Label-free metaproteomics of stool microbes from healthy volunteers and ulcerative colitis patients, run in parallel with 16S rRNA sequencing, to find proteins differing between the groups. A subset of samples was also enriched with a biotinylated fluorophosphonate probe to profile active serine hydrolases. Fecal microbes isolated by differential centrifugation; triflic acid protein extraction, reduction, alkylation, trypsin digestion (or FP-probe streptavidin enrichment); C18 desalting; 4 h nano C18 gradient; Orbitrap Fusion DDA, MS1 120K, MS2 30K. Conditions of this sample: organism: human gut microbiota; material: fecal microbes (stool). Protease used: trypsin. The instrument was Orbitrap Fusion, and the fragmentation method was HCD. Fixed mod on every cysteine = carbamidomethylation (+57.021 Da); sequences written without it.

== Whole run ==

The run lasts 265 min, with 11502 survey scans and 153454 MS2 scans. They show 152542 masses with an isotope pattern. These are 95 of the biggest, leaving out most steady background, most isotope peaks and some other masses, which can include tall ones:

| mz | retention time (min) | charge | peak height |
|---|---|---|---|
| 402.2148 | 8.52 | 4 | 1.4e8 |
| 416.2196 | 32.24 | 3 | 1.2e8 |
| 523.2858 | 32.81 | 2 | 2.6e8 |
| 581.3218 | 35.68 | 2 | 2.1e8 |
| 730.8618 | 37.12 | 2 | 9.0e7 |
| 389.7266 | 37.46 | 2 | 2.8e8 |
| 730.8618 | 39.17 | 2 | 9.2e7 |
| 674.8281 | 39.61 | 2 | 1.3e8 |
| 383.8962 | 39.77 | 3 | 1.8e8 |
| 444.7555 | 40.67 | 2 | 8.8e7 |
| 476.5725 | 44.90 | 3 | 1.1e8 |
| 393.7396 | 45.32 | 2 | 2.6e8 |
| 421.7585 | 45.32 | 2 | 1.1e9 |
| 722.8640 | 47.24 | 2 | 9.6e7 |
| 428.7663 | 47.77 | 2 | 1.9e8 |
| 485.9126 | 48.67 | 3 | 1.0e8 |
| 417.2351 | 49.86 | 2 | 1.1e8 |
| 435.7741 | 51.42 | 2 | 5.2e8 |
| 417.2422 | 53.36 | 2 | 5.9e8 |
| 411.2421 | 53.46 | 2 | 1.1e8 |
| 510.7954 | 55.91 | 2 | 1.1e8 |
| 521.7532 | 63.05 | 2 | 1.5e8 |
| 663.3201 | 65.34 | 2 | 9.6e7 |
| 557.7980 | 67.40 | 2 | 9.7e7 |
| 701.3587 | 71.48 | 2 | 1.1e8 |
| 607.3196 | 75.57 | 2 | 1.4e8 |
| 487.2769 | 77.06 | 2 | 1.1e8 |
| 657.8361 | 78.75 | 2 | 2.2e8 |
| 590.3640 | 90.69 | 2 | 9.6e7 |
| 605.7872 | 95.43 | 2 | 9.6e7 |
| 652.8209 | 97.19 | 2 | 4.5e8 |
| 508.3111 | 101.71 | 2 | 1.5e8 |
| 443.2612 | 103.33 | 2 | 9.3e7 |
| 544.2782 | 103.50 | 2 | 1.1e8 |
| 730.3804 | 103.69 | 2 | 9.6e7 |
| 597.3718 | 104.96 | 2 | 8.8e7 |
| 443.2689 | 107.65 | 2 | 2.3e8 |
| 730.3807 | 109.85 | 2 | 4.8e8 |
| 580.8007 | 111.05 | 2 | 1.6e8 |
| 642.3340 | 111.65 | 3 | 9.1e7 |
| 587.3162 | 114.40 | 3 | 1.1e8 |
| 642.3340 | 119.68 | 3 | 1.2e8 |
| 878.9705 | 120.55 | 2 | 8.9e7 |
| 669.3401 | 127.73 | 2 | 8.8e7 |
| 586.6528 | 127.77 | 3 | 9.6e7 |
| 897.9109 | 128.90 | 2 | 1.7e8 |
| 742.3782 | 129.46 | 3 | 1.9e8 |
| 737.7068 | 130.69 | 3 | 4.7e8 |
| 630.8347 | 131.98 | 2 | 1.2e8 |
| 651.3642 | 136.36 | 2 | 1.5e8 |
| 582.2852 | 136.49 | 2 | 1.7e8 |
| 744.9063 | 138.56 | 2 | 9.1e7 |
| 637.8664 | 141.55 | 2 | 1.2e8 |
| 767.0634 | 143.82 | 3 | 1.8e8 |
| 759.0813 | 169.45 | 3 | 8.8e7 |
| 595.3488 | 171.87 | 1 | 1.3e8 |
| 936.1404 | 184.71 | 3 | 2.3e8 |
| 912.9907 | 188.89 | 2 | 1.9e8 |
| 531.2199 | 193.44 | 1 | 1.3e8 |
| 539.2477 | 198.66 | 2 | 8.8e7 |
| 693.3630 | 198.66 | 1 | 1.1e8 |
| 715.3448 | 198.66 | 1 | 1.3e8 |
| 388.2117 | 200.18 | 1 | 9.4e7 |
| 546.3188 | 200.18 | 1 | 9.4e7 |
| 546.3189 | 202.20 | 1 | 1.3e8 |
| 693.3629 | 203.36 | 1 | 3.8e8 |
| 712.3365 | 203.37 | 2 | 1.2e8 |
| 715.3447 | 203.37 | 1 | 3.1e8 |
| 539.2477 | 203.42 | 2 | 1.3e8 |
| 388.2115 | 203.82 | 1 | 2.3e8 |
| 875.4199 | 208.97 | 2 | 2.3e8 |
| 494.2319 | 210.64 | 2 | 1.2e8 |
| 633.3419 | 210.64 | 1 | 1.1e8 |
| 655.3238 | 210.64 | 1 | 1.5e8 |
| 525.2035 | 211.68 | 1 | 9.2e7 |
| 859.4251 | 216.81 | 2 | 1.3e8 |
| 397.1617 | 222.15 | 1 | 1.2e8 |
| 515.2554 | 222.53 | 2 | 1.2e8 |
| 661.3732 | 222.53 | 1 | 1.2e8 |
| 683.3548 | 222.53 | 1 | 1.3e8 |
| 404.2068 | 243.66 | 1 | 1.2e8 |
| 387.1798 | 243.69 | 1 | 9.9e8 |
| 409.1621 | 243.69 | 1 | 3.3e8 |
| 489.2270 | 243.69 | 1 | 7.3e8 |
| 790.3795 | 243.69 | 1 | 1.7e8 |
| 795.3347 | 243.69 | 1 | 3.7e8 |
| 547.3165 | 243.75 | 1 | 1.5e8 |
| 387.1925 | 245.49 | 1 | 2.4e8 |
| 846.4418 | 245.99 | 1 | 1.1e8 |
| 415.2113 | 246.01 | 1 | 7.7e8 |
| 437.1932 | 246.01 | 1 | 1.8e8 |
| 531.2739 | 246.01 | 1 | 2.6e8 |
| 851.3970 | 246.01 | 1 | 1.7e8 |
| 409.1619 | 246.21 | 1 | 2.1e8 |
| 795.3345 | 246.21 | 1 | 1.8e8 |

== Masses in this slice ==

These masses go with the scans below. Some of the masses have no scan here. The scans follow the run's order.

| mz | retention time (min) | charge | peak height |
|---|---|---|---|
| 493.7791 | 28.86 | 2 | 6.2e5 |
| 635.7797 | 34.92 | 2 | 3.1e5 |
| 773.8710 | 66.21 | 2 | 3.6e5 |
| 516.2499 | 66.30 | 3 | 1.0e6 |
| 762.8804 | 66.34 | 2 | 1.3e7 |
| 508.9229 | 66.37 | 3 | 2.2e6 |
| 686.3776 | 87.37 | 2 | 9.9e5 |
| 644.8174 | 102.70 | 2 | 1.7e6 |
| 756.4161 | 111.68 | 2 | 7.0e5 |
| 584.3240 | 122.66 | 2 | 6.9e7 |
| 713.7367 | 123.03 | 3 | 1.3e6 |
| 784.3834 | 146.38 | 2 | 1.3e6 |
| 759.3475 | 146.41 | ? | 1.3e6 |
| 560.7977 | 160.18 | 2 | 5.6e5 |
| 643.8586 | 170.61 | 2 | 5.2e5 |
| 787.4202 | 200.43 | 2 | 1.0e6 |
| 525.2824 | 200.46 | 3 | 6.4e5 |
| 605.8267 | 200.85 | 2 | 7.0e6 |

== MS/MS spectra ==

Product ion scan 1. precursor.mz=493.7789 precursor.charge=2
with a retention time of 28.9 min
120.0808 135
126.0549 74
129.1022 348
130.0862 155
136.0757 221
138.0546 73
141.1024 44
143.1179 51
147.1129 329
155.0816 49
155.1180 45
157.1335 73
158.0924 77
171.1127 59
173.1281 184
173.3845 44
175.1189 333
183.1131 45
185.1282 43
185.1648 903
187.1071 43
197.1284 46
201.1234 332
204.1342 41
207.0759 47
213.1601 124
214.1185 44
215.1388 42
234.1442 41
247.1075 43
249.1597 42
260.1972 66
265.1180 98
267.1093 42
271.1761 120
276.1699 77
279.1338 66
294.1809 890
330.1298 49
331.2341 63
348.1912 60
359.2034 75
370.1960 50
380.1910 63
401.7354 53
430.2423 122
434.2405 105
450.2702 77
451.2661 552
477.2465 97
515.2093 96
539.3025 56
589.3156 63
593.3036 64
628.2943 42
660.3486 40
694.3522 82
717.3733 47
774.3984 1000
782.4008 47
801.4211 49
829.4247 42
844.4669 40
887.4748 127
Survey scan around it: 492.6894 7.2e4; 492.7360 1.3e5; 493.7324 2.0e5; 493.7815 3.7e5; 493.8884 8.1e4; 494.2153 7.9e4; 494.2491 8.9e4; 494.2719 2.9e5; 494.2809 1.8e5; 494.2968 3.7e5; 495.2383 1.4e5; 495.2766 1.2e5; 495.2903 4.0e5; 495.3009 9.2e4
Peptide: no reliable match

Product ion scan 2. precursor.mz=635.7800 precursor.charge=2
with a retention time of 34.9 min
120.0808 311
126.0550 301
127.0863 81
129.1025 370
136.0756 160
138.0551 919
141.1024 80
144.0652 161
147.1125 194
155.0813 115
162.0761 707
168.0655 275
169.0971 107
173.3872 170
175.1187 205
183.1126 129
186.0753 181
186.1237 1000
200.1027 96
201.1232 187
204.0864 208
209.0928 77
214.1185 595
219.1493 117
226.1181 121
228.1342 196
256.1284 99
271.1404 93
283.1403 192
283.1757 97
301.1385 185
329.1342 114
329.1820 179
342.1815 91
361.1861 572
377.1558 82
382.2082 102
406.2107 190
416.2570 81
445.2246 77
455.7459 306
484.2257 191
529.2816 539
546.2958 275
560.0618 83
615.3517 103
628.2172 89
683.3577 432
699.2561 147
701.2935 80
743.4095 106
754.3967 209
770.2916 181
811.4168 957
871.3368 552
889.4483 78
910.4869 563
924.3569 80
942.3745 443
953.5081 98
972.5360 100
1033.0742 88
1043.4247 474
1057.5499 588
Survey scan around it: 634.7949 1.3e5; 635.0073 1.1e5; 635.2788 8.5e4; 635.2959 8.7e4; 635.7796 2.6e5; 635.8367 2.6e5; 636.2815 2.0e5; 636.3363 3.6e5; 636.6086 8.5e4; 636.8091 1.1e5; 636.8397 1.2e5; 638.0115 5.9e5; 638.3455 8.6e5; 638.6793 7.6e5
Peptide: GAVTATAATAGDNE + a sodium ion in place of a proton (+21.982 Da) (site open) (confidence 40%)
Annotated peaks:
871.3368	y9
1043.4247	y11
942.3745	y10
228.1342	b3
770.2916	y8
329.1820	b4
699.2561	y7
382.2082	b5-H2O
628.2172	y6

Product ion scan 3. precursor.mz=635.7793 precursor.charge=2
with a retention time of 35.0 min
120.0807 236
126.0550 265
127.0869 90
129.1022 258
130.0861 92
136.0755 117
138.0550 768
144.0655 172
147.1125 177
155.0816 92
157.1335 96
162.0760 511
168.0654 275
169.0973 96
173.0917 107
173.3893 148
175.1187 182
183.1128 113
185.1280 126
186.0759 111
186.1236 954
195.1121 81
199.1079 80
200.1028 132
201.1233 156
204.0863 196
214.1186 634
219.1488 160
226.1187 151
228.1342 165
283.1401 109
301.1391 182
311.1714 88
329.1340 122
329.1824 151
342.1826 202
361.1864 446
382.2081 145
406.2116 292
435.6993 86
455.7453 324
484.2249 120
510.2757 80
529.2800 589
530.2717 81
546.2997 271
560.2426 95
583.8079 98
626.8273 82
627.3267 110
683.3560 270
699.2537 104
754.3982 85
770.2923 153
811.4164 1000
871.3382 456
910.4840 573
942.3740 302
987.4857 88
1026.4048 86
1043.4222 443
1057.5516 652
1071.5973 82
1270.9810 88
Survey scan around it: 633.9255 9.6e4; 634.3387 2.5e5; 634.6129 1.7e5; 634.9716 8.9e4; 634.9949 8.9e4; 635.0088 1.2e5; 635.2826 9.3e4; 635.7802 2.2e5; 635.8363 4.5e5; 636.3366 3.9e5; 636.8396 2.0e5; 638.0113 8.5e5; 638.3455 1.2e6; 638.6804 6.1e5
Peptide: GAVTATAATAGDNE with a sodium ion in place of a proton (+21.982 Da) (unlocalised) (confidence 40%)
Annotated peaks:
871.3382	y9
1043.4222	y11
942.3740	y10
228.1342	b3
770.2923	y8
329.1824	b4
382.2081	b5-H2O
699.2537	y7
311.1714	b4-H2O
1026.4048	y11-NH3

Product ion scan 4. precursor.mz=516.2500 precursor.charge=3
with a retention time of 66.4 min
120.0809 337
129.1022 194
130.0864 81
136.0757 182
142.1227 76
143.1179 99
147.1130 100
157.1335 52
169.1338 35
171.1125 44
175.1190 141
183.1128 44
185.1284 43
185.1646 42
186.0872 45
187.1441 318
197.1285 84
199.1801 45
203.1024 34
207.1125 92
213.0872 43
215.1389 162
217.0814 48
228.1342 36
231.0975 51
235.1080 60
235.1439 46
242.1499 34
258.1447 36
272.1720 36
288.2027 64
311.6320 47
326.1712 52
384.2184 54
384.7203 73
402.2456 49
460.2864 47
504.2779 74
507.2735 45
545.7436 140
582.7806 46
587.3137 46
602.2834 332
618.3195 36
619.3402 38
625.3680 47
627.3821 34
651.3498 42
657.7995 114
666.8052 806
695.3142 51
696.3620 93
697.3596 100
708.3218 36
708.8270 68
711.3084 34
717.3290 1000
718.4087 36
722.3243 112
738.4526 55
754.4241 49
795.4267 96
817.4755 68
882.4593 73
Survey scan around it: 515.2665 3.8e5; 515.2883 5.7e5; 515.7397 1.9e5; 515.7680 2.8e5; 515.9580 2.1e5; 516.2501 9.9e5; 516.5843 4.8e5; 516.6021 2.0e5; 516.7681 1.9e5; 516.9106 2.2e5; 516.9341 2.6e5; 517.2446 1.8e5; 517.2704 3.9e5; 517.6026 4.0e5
Peptide: ITEIYEGTSEVQR, carrying a sodium ion in place of a proton (+21.982 Da) at an undetermined site (confidence 90%)
Annotated peaks:
717.3290	y12++
666.8052	y11++
602.2834	y10++
187.1441	a2
136.0757	immonium Y
215.1389	b2
175.1190	y1
545.7436	y9++
657.7995	y11-H2O++
197.1285	b2-H2O
326.1712	b3-H2O
231.0975	int. TE
402.2456	y3
217.0814	int. SE
213.0872	int. TE-H2O
708.3218	y12-H2O++
228.1342	int. VQ
618.3195	y5
203.1024	int. TE-CO

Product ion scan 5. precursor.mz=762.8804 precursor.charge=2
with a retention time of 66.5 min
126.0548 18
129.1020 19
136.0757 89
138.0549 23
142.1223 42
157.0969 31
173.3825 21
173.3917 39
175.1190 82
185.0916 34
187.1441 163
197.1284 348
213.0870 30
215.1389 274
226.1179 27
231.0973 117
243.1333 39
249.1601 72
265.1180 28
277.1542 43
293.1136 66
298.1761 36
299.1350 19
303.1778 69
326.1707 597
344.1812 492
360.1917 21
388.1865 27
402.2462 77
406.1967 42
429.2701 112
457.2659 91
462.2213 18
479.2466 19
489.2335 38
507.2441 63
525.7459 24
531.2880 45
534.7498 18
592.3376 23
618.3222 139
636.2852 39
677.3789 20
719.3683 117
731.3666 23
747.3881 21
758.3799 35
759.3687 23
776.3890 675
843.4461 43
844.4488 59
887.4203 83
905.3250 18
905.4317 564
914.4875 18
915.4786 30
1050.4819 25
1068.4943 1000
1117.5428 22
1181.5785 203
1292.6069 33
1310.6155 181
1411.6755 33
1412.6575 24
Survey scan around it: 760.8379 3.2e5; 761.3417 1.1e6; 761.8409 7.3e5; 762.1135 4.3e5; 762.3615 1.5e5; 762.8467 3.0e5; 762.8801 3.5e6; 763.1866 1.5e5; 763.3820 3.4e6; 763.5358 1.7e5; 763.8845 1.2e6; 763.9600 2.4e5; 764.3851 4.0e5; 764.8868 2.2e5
Against scan 4, the neutral mass is about 21.98 Da lighter. Shared peaks include that scan's b2, y1, y3 and y5. Moved by the same mass, divided by the ion's charge: that scan's y9++ to 534.7498.
Peptide: ITEIYEGTSEVQR (confidence 99%)
Annotated peaks:
1068.4943	y9
776.3890	y7
326.1707	b3-H2O
905.4317	y8
344.1812	b3
197.1284	b2-H2O
215.1389	b2
1181.5785	y10
1310.6155	y11
187.1441	a2
618.3222	y5
231.0973	int. TE
719.3683	y6
429.2701	a4
457.2659	b4
136.0757	immonium Y
887.4203	y8-H2O
175.1190	y1
402.2462	y3
249.1601	int. IY-CO
303.1778	y2
293.1136	int. YE
507.2441	int. TEIY
531.2880	y4
277.1542	int. IY
406.1967	int. EIY
243.1333	int. EI
758.3799	y7-H2O
1411.6755	y12
1292.6069	y11-H2O
213.0870	int. TE-H2O
265.1180	int. YE-CO
388.1865	int. EIY-H2O
1050.4819	y9-H2O
525.7459	y9-H2O++
759.3687	y7-NH3
731.3666	b6-H2O
360.1917	y6++
534.7498	y9++

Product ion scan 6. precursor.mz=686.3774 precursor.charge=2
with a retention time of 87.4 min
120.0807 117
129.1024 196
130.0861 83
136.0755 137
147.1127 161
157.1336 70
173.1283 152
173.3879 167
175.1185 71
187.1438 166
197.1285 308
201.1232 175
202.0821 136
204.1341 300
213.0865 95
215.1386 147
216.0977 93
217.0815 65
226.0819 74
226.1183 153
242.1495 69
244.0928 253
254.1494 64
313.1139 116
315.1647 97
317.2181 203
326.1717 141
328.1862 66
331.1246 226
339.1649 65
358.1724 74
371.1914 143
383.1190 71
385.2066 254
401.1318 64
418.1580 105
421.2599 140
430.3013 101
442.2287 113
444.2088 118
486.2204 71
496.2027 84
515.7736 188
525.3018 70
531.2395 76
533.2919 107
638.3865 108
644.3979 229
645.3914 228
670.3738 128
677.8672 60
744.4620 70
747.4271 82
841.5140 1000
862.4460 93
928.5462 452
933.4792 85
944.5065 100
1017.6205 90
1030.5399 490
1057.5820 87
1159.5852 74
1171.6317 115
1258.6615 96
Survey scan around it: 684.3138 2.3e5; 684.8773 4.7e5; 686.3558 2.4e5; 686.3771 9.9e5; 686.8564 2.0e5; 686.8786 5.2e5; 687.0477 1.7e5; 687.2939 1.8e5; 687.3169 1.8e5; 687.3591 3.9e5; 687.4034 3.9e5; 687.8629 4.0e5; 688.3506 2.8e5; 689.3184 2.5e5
Peptide: ISNESPVGSALIGK (confidence 99%)
Annotated peaks:
841.5140	y9
928.5462	y10
204.1341	y2
645.3914	y7
331.1246	int. SNE
317.2181	y3
129.1024	y1-H2O
201.1232	b2
147.1127	y1
173.1283	a2
421.2599	y9++
444.2088	b4
313.1139	int. SNE-H2O
1171.6317	y12
418.1580	int. SNES
430.3013	y4
315.1647	b3
1258.6615	y13
216.0977	int. GSA
1057.5820	y11
130.0861	y1-NH3
531.2395	b5
525.3018	int. PVGSAL
744.4620	y8
254.1494	int. PVG
677.8672	precursor-NH3++
Likely also present: LTEPADTITDAVK [z=2] - b2 215.1386, y5 533.2919, y7 747.4271, y8 862.4460, y10 1030.5399, y11 1159.5852

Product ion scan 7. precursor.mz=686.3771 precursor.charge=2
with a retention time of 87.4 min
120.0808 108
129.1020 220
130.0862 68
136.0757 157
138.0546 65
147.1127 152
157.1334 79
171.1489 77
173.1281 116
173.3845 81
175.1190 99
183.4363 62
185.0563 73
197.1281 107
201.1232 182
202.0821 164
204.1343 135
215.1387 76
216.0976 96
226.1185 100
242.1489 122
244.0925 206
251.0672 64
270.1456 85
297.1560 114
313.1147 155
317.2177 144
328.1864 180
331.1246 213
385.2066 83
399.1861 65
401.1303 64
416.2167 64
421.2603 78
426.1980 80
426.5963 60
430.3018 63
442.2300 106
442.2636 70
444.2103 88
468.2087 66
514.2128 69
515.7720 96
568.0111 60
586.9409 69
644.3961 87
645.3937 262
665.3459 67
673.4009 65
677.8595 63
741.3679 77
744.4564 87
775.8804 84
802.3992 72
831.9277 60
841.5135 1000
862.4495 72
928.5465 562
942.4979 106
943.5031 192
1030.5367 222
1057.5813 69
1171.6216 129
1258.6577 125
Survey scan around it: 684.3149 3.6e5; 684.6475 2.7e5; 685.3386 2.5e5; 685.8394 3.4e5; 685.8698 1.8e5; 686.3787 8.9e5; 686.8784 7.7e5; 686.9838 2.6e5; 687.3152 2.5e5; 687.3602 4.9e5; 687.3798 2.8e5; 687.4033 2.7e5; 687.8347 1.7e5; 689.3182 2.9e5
Same precursor as scan 6 and at about the same time. Shared peaks include that scan's y7, y8, y9, y9++, y10, y11, y12 and y13.
Peptide: ISNESPVGSALIGK (confidence 99%)
Annotated peaks:
841.5135	y9
928.5465	y10
645.3937	y7
129.1020	y1-H2O
331.1246	int. SNE
244.0925	int. NE
201.1232	b2
202.0821	int. SN
313.1147	int. SNE-H2O
147.1127	y1
317.2177	y3
204.1343	y2
1171.6216	y12
1258.6577	y13
173.1281	a2
297.1560	b3-H2O
197.1281	int. PV
216.0976	int. GSA
444.2103	b4
744.4564	y8
426.1980	b4-H2O
421.2603	y9++
1057.5813	y11
514.2128	b5-NH3
130.0862	y1-NH3
416.2167	a4
677.8595	precursor-NH3++
430.3018	y4

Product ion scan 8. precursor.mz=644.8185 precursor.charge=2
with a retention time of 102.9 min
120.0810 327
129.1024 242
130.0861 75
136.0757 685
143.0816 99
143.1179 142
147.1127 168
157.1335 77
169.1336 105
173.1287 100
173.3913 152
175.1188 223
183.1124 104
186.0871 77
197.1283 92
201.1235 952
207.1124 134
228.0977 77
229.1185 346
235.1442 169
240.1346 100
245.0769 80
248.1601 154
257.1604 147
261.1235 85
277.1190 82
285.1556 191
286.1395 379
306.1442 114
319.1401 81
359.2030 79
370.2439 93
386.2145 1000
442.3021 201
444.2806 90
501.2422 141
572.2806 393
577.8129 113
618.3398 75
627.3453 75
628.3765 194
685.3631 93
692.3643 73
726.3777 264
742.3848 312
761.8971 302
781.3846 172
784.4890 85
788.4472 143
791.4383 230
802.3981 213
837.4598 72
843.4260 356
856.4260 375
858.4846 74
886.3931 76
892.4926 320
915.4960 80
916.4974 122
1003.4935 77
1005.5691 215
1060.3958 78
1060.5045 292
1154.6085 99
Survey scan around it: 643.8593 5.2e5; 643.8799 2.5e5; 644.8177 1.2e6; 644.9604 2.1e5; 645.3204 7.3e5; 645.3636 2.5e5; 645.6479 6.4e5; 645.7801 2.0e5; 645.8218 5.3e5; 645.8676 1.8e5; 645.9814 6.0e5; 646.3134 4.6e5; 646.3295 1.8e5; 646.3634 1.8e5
Peptide: DIGFNGLADPNR (confidence 99%)
Annotated peaks:
386.2145	y3
201.1235	a2
572.2806	y5
286.1395	b3
856.4260	y8
229.1185	b2
120.0810	immonium F
742.3848	y7
175.1188	y1
285.1556	int. NGL
501.2422	y4
685.3631	y6
319.1401	int. GFN
1003.4935	y9
886.3931	b9-NH3

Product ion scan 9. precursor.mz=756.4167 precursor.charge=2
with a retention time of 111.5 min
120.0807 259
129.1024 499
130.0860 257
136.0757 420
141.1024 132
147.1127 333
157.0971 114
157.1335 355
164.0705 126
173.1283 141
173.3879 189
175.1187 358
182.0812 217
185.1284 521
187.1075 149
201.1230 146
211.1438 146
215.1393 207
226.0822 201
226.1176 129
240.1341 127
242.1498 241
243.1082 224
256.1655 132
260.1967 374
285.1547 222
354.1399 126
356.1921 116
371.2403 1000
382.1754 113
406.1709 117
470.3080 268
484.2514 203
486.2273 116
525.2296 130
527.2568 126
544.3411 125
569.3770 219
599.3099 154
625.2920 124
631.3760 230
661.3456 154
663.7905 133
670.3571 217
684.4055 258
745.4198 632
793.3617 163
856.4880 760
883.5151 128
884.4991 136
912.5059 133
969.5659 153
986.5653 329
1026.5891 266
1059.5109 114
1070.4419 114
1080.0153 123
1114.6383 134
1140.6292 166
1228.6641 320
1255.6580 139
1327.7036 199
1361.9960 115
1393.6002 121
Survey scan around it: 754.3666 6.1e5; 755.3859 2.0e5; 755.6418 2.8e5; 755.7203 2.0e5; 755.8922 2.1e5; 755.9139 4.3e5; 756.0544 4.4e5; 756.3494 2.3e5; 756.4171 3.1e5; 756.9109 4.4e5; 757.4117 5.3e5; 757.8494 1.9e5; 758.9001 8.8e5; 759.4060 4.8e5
Peptide: ALADNGLTADVVPVR with an M+1 precursor (confidence 99%)
Annotated peaks:
371.2403	y3
856.4880	y8
185.1284	b2
175.1187	y1
157.1335	a2
470.3080	y4
1026.5891	y10
684.4055	y6
285.1547	int. NGL
569.3770	y5
1140.6292	y11
969.5659	y9
1255.6580	y12
256.1655	b3
525.2296	b6-NH3

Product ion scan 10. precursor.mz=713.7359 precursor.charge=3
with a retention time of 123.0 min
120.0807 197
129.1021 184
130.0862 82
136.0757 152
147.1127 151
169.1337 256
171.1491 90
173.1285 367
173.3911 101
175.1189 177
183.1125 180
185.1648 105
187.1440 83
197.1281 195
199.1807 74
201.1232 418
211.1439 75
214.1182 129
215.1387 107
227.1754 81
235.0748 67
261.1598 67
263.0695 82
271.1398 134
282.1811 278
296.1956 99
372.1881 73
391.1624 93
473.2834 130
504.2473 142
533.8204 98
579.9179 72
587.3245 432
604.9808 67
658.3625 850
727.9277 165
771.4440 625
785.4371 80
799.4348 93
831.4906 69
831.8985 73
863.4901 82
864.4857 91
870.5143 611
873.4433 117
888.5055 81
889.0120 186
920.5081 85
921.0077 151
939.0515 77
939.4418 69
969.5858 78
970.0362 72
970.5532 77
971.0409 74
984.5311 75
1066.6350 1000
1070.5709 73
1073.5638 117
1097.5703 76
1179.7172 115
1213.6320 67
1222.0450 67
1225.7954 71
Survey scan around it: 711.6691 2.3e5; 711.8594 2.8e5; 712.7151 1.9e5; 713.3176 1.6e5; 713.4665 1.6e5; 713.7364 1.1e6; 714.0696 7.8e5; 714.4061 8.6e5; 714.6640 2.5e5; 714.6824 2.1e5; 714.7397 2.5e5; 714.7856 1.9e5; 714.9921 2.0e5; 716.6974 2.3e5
Peptide: VTVNGVDM(ox)KLPVVLANGQIR (confidence 99%)
Annotated peaks:
1066.6350	y10
658.3625	y6
771.4440	y7
870.5143	y8
587.3245	y5
201.1232	b2
173.1285	a2
282.1811	b3-H2O
169.1337	int. PV-CO
197.1281	int. PV
183.1125	b2-H2O
175.1189	y1
727.9277	y13++
921.0077	y17++ 13C
504.2473	int. DM(ox)KL
271.1398	int. VNG
473.2834	y4
214.1182	int. VN
1073.5638	b10
1179.7172	y11
296.1956	int. PVV
533.8204	y10++
391.1624	int. DM(ox)K
920.5081	y17++
263.0695	int. DM(ox)
863.4901	y16++
888.5055	y17-CH4SO++
785.4371	y14++
969.5858	y9
211.1439	int. LP
372.1881	int. TVNG
970.0362	y18++
831.4906	y16-CH4SO++
235.0748	int. DM(ox)-CO

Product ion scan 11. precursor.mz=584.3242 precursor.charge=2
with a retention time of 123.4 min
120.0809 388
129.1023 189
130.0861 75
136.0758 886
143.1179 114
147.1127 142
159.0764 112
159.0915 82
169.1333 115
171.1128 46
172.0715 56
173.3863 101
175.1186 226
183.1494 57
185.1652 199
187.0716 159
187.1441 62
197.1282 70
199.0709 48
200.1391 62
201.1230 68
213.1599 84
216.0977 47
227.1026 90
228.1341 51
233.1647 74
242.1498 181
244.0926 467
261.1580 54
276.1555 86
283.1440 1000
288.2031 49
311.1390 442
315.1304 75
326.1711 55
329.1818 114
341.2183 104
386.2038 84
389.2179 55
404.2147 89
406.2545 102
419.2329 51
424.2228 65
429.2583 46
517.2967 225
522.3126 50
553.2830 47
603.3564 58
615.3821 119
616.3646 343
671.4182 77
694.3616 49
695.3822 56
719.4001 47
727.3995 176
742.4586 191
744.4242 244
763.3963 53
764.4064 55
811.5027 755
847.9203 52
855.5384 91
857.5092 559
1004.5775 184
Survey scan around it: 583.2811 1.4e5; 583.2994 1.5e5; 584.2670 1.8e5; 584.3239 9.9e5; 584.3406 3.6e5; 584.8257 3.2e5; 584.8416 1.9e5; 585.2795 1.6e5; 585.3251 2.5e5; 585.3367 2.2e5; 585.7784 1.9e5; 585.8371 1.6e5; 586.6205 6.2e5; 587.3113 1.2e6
Peptide: YFLQVLQEK (confidence 99%)
Annotated peaks:
283.1440	a2
136.0758	immonium Y
857.5092	y7
311.1390	b2
120.0809	immonium F
616.3646	y5
744.4242	y6
517.2967	y4
185.1652	int. VL-CO
129.1023	y1-H2O
1004.5775	y8
242.1498	int. LQ
727.3995	y6-NH3
147.1127	y1
341.2183	int. LQV
404.2147	y3
276.1555	y2
213.1599	int. VL
386.2038	y3-H2O
130.0861	y1-NH3
233.1647	int. FL-CO
424.2228	b3
200.1391	int. QV-CO
389.2179	int. FLQ
261.1580	int. FL
228.1341	int. QV
429.2583	y7++

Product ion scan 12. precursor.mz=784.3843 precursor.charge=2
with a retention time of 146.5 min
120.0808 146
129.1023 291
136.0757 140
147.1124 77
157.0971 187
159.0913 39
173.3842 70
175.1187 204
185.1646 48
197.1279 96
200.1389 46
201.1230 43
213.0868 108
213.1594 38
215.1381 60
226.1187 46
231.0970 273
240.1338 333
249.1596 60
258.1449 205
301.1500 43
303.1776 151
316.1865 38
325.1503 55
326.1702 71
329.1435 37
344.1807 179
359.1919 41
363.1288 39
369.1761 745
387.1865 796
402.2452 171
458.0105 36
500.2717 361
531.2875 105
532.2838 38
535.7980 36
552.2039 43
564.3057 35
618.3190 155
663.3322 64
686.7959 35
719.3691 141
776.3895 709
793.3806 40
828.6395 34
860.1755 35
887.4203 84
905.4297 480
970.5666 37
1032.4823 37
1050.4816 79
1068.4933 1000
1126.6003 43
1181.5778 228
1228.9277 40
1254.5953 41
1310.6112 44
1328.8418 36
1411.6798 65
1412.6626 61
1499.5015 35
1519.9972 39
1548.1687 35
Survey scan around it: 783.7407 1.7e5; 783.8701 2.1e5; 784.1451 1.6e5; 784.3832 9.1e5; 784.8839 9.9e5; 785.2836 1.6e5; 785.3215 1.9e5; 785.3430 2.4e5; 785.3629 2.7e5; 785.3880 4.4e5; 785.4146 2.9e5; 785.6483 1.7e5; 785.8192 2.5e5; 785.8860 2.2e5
Relative to scan 5, the neutral mass is about 43.01 Da heavier. The peaks in common include that scan's y5, y6, y7, y8, y9, y10, y11 and y12. Shifted by that mass: scan 5's b2 to 258.1449, b3 to 387.1865, b4 to 500.2717.
Peptide: (carb)-ITEIYEGTSEVQR (confidence 90%)
Annotated peaks:
1068.4933	y9
387.1865	b3
369.1761	b3-H2O
776.3895	y7
905.4297	y8
500.2717	b4
240.1338	b2-H2O
129.1023	a1
231.0970	int. TE
1181.5778	y10
258.1449	b2
175.1187	y1
157.0971	b1
344.1807	int. TEI
402.2452	y3
618.3190	y5
303.1776	y2
719.3691	y6
136.0757	immonium Y
213.0868	int. TE-H2O
531.2875	y4
887.4203	y8-H2O
1050.4816	y9-H2O
326.1702	int. TEI-H2O
1411.6798	y12
663.3322	b5
1310.6112	y11
359.1919	a3

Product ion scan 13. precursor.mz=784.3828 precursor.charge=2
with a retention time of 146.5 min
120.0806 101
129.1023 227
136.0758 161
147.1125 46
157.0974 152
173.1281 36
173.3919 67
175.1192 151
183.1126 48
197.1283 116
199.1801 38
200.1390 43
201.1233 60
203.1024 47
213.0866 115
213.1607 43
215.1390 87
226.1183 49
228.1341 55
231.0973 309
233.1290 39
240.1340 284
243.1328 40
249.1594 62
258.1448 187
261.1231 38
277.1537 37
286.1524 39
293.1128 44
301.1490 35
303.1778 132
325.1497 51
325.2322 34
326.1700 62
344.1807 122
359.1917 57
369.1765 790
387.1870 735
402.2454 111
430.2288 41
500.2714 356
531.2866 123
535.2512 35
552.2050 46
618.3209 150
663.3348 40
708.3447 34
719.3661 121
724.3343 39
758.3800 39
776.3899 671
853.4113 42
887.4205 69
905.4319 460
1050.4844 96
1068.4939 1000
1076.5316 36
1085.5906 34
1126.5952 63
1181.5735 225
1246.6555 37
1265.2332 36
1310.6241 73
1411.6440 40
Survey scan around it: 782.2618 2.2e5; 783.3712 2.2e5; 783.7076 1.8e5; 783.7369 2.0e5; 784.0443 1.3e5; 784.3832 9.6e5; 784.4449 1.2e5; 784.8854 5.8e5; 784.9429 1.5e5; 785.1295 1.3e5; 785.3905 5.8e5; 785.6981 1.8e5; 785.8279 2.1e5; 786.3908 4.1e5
The same precursor as scan 12 and at about the same time. Shared peaks include that scan's y4, y5, y6, y7, y8, y9, y10 and y11.
Peptide: (carb)-ITEIYEGTSEVQR (confidence 90%)
Annotated peaks:
1068.4939	y9
369.1765	b3-H2O
387.1870	b3
776.3899	y7
905.4319	y8
500.2714	b4
231.0973	int. TE
240.1340	b2-H2O
129.1023	a1
1181.5735	y10
258.1448	b2
136.0758	immonium Y
157.0974	b1
175.1192	y1
618.3209	y5
303.1778	y2
531.2866	y4
344.1807	int. TEI
719.3661	y6
213.0866	int. TE-H2O
402.2454	y3
1050.4844	y9-H2O
215.1390	int. EI-CO
1310.6241	y11
887.4205	y8-H2O
249.1594	int. IY-CO
326.1700	int. TEI-H2O
359.1917	a3
228.1341	int. VQ
203.1024	int. TE-CO
293.1128	int. YE
200.1390	int. VQ-CO
243.1328	int. EI
663.3348	b5
286.1524	y2-NH3
758.3800	y7-H2O
277.1537	int. IY

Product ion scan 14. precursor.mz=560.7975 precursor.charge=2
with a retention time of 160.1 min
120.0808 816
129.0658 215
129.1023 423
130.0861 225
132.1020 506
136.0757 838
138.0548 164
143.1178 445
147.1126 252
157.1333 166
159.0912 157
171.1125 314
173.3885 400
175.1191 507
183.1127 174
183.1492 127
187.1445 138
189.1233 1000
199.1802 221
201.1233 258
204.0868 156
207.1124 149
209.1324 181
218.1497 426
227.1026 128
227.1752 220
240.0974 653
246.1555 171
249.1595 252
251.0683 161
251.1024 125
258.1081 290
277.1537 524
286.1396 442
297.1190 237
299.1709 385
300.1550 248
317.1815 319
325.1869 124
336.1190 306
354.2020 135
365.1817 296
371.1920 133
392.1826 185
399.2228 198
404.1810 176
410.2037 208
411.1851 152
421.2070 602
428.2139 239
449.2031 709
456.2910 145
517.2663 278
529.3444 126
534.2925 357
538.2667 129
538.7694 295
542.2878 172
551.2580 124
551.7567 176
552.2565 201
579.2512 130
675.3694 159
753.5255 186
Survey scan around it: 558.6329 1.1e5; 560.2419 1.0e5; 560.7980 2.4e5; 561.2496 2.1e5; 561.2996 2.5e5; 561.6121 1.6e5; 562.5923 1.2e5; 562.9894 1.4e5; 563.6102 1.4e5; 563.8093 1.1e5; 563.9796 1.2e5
Peptide: LGDYLLEQGL (confidence 45%); or LGDYLIEQGL (confidence 45%)
These differ only by I and L, which have the same mass.
Annotated peaks for the first candidate:
189.1233	y2
136.0757	immonium Y
449.2031	b4
421.2070	a4
132.1020	y1
143.1178	a2
286.1396	b3
299.1709	y3-H2O
317.1815	y3
171.1125	b2
336.1190	int. GDY
300.1550	y3-NH3
428.2139	y4-H2O
392.1826	int. DYL
675.3694	b6
371.1920	int. LEQ

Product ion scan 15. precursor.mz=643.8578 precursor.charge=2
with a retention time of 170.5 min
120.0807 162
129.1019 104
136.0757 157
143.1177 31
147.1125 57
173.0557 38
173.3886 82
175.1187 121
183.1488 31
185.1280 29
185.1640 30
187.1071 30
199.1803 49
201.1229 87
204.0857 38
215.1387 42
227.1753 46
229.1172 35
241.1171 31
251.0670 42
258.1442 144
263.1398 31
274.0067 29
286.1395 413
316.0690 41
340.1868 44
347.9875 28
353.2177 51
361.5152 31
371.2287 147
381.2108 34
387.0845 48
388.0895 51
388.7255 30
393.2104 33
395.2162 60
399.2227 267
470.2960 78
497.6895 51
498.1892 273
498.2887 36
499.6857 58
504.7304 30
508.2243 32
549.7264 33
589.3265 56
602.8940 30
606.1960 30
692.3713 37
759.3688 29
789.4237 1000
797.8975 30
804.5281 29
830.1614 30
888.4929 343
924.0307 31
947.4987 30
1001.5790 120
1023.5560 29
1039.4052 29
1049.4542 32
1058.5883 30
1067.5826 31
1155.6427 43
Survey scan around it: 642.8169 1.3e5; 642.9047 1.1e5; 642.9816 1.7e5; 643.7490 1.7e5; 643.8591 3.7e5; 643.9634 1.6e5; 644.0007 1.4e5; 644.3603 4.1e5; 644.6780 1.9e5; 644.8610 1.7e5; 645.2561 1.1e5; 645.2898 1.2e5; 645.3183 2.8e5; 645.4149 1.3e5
Peptide: DGLIVPIFQER (confidence 90%)
Annotated peaks:
789.4237	y6
286.1395	b3
888.4929	y7
399.2227	b4
120.0807	immonium F
371.2287	a4
258.1442	a3
175.1187	y1
1001.5790	y8
470.2960	a5
395.2162	y6++
199.1803	int. LI-CO
227.1753	int. LI
173.0557	b2
692.3713	y5
498.2887	b5
381.2108	b4-H2O

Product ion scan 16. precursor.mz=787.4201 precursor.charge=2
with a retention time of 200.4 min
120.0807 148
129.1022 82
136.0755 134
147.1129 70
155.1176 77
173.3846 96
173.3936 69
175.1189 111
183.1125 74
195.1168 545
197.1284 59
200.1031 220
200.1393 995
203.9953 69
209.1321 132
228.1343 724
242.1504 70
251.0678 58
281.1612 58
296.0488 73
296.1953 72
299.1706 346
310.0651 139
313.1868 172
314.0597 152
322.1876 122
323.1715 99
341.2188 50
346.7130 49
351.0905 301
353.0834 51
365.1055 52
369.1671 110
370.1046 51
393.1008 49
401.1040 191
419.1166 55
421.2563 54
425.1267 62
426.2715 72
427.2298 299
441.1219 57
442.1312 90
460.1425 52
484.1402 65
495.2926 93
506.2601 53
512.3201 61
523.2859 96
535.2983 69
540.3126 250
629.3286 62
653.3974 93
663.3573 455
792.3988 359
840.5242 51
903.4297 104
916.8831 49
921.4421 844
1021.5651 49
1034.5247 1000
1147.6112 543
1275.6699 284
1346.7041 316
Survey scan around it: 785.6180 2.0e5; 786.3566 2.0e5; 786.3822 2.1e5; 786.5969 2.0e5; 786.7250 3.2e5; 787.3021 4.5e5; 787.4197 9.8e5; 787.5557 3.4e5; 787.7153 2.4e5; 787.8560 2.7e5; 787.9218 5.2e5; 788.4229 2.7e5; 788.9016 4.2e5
Peptide: NIAQLIEEGANVFR (confidence 99%)
Annotated peaks:
1034.5247	y9
200.1393	a2
921.4421	y8
228.1343	b2
1147.6112	y10
663.3573	y6
792.3988	y7
299.1706	b3
1346.7041	y12
427.2298	b4
1275.6699	y11
540.3126	b5
200.1031	int. AQ
313.1868	int. IAQ
120.0807	immonium F
322.1876	y2
175.1189	y1
903.4297	y8-H2O
523.2859	b5-NH3
653.3974	b6
426.2715	int. IAQL
242.1504	int. QL
535.2983	y4
629.3286	y11-H2O++
512.3201	a5
281.1612	b3-H2O
421.2563	y3

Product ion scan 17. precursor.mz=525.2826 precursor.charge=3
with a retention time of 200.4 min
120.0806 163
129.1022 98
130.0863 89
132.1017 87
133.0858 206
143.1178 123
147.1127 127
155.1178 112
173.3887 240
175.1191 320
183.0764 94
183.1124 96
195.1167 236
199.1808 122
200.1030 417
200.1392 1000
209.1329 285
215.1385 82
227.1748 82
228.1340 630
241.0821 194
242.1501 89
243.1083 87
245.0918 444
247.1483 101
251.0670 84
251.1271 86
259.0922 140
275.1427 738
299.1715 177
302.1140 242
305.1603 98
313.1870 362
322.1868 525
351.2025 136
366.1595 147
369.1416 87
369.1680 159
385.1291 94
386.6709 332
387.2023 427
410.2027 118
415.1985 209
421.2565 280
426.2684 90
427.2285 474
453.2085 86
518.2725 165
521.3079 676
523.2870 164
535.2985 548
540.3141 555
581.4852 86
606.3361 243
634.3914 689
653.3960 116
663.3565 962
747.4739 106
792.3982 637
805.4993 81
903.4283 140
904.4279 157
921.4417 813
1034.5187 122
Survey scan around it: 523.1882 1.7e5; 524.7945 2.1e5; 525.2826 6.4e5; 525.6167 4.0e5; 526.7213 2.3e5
Same neutral mass as scan 16, in a different charge state and at about the same time. The peaks in common include scan 16's y1, y2, y3, y4, y6, y7, y8 and y9.
Peptide: NIAQLIEEGANVFR (confidence 99%)
Annotated peaks:
200.1392	a2
663.3565	y6
921.4417	y8
792.3982	y7
228.1340	b2
540.3141	b5
535.2985	y4
322.1868	y2
427.2285	b4
200.1030	int. AQ
313.1870	int. IAQ
175.1191	y1
421.2565	y3
606.3361	y5
241.0821	int. EE-H2O
299.1715	b3
518.2725	y4-NH3
523.2870	b5-NH3
120.0806	immonium F
904.4279	y8-H2O 13C
259.0922	int. EE
903.4283	y8-H2O
1034.5187	y9
199.1808	int. LI-CO
410.2027	b4-NH3
653.3960	b6
305.1603	y2-NH3
426.2684	int. IAQL
242.1501	int. QL
243.1083	int. GAN
227.1748	int. LI

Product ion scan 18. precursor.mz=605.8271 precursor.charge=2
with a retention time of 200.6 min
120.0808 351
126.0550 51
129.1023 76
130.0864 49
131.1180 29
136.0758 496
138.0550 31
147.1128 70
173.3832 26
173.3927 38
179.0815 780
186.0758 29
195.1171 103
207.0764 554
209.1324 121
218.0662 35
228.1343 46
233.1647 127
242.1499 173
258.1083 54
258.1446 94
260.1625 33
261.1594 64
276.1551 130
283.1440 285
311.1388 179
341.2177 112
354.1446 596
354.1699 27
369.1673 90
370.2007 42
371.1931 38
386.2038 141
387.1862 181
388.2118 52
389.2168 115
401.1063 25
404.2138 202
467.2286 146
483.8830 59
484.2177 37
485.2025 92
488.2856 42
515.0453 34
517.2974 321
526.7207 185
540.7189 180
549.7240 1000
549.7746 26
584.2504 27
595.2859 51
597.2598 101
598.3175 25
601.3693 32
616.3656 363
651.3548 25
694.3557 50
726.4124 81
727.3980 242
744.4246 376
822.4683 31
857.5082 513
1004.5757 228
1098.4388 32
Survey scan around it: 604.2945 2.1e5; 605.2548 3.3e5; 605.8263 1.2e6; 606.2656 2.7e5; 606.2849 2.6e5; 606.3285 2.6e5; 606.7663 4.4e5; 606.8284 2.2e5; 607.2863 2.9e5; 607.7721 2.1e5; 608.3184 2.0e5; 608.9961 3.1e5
Compared with scan 11, the neutral mass is about 43.01 Da heavier. Recurring here: that scan's y1, y2, y3, y4, y5, y6, y7 and y8. Moved by the same mass: scan 11's b2 to 354.1446, b3 to 467.2286.
Peptide: (carb)-YFLQVLQEK (confidence 90%)
Annotated peaks:
179.0815	a1
354.1446	b2
207.0764	b1
857.5082	y7
136.0758	immonium Y
744.4246	y6
616.3656	y5
120.0808	immonium F
517.2974	y4
727.3980	y6-NH3
1004.5757	y8
404.2138	y3
387.1862	y3-NH3
242.1499	int. LQ
467.2286	b3
386.2038	y3-H2O
276.1551	y2
233.1647	int. FL-CO
389.2168	int. FLQ
341.2177	int. LQV
258.1446	y2-H2O
726.4124	y6-H2O
129.1023	y1-H2O
147.1128	y1
261.1594	int. FL
258.1083	int. QE
595.2859	b4
694.3557	b5
130.0864	y1-NH3
228.1343	int. QV
488.2856	int. FLQV
371.1931	int. LQE

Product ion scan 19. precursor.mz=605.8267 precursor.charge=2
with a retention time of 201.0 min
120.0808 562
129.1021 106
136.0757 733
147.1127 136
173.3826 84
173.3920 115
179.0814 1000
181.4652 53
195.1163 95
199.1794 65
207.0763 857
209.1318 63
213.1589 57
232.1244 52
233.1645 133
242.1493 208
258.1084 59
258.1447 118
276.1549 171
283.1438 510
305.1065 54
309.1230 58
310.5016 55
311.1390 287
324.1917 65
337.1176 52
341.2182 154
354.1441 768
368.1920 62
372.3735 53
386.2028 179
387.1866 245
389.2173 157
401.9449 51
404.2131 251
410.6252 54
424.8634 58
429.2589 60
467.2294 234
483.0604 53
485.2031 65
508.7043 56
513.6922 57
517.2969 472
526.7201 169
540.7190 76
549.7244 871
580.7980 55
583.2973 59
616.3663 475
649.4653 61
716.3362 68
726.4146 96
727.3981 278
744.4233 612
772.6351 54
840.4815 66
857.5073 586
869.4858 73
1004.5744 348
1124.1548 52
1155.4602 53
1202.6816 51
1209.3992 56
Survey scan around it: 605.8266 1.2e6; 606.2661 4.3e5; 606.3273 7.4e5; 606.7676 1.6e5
Same precursor as scan 18 and at about the same time. Shared peaks include that scan's y1, y2, y3, y4, y5, y6, y7 and y8.
Peptide: (carb)-YFLQVLQEK (confidence 85%)
Annotated peaks:
179.0814	a1
207.0763	b1
354.1441	b2
136.0757	immonium Y
744.4233	y6
857.5073	y7
120.0808	immonium F
616.3663	y5
517.2969	y4
1004.5744	y8
727.3981	y6-NH3
404.2131	y3
387.1866	y3-NH3
467.2294	b3
242.1493	int. LQ
386.2028	y3-H2O
276.1549	y2
389.2173	int. FLQ
341.2182	int. LQV
147.1127	y1
258.1447	y2-H2O
129.1021	y1-H2O
726.4146	y6-H2O
840.4815	y7-NH3
429.2589	y7++
258.1084	int. QE
213.1589	int. VL

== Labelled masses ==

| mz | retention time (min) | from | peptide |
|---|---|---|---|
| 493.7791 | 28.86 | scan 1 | not assigned |
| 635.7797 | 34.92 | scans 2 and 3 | GAVTATAATAGDNE with a sodium ion in place of a proton (+21.982 Da) (unlocalised) (only a guess) |
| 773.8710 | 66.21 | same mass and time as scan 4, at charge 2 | ITEIYEGTSEVQR plus a sodium ion in place of a proton (+21.982 Da), site not determined |
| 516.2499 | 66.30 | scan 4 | ITEIYEGTSEVQR with a sodium ion in place of a proton (+21.982 Da) (unlocalised) |
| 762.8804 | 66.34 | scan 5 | ITEIYEGTSEVQR |
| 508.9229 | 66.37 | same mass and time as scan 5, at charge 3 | ITEIYEGTSEVQR |
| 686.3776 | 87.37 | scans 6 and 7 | ISNESPVGSALIGK |
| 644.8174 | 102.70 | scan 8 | DIGFNGLADPNR |
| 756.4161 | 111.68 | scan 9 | ALADNGLTADVVPVR with an M+1 precursor |
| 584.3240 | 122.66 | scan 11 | YFLQVLQEK |
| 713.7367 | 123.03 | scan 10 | VTVNGVDM(ox)KLPVVLANGQIR |
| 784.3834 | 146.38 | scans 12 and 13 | (carb)-ITEIYEGTSEVQR |
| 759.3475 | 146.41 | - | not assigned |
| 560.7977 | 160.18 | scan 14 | LGDYLLEQGL (I or L uncertain) |
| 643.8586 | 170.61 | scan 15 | DGLIVPIFQER |
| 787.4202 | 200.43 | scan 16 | NIAQLIEEGANVFR |
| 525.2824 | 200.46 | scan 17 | NIAQLIEEGANVFR |
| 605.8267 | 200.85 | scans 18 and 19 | (carb)-YFLQVLQEK |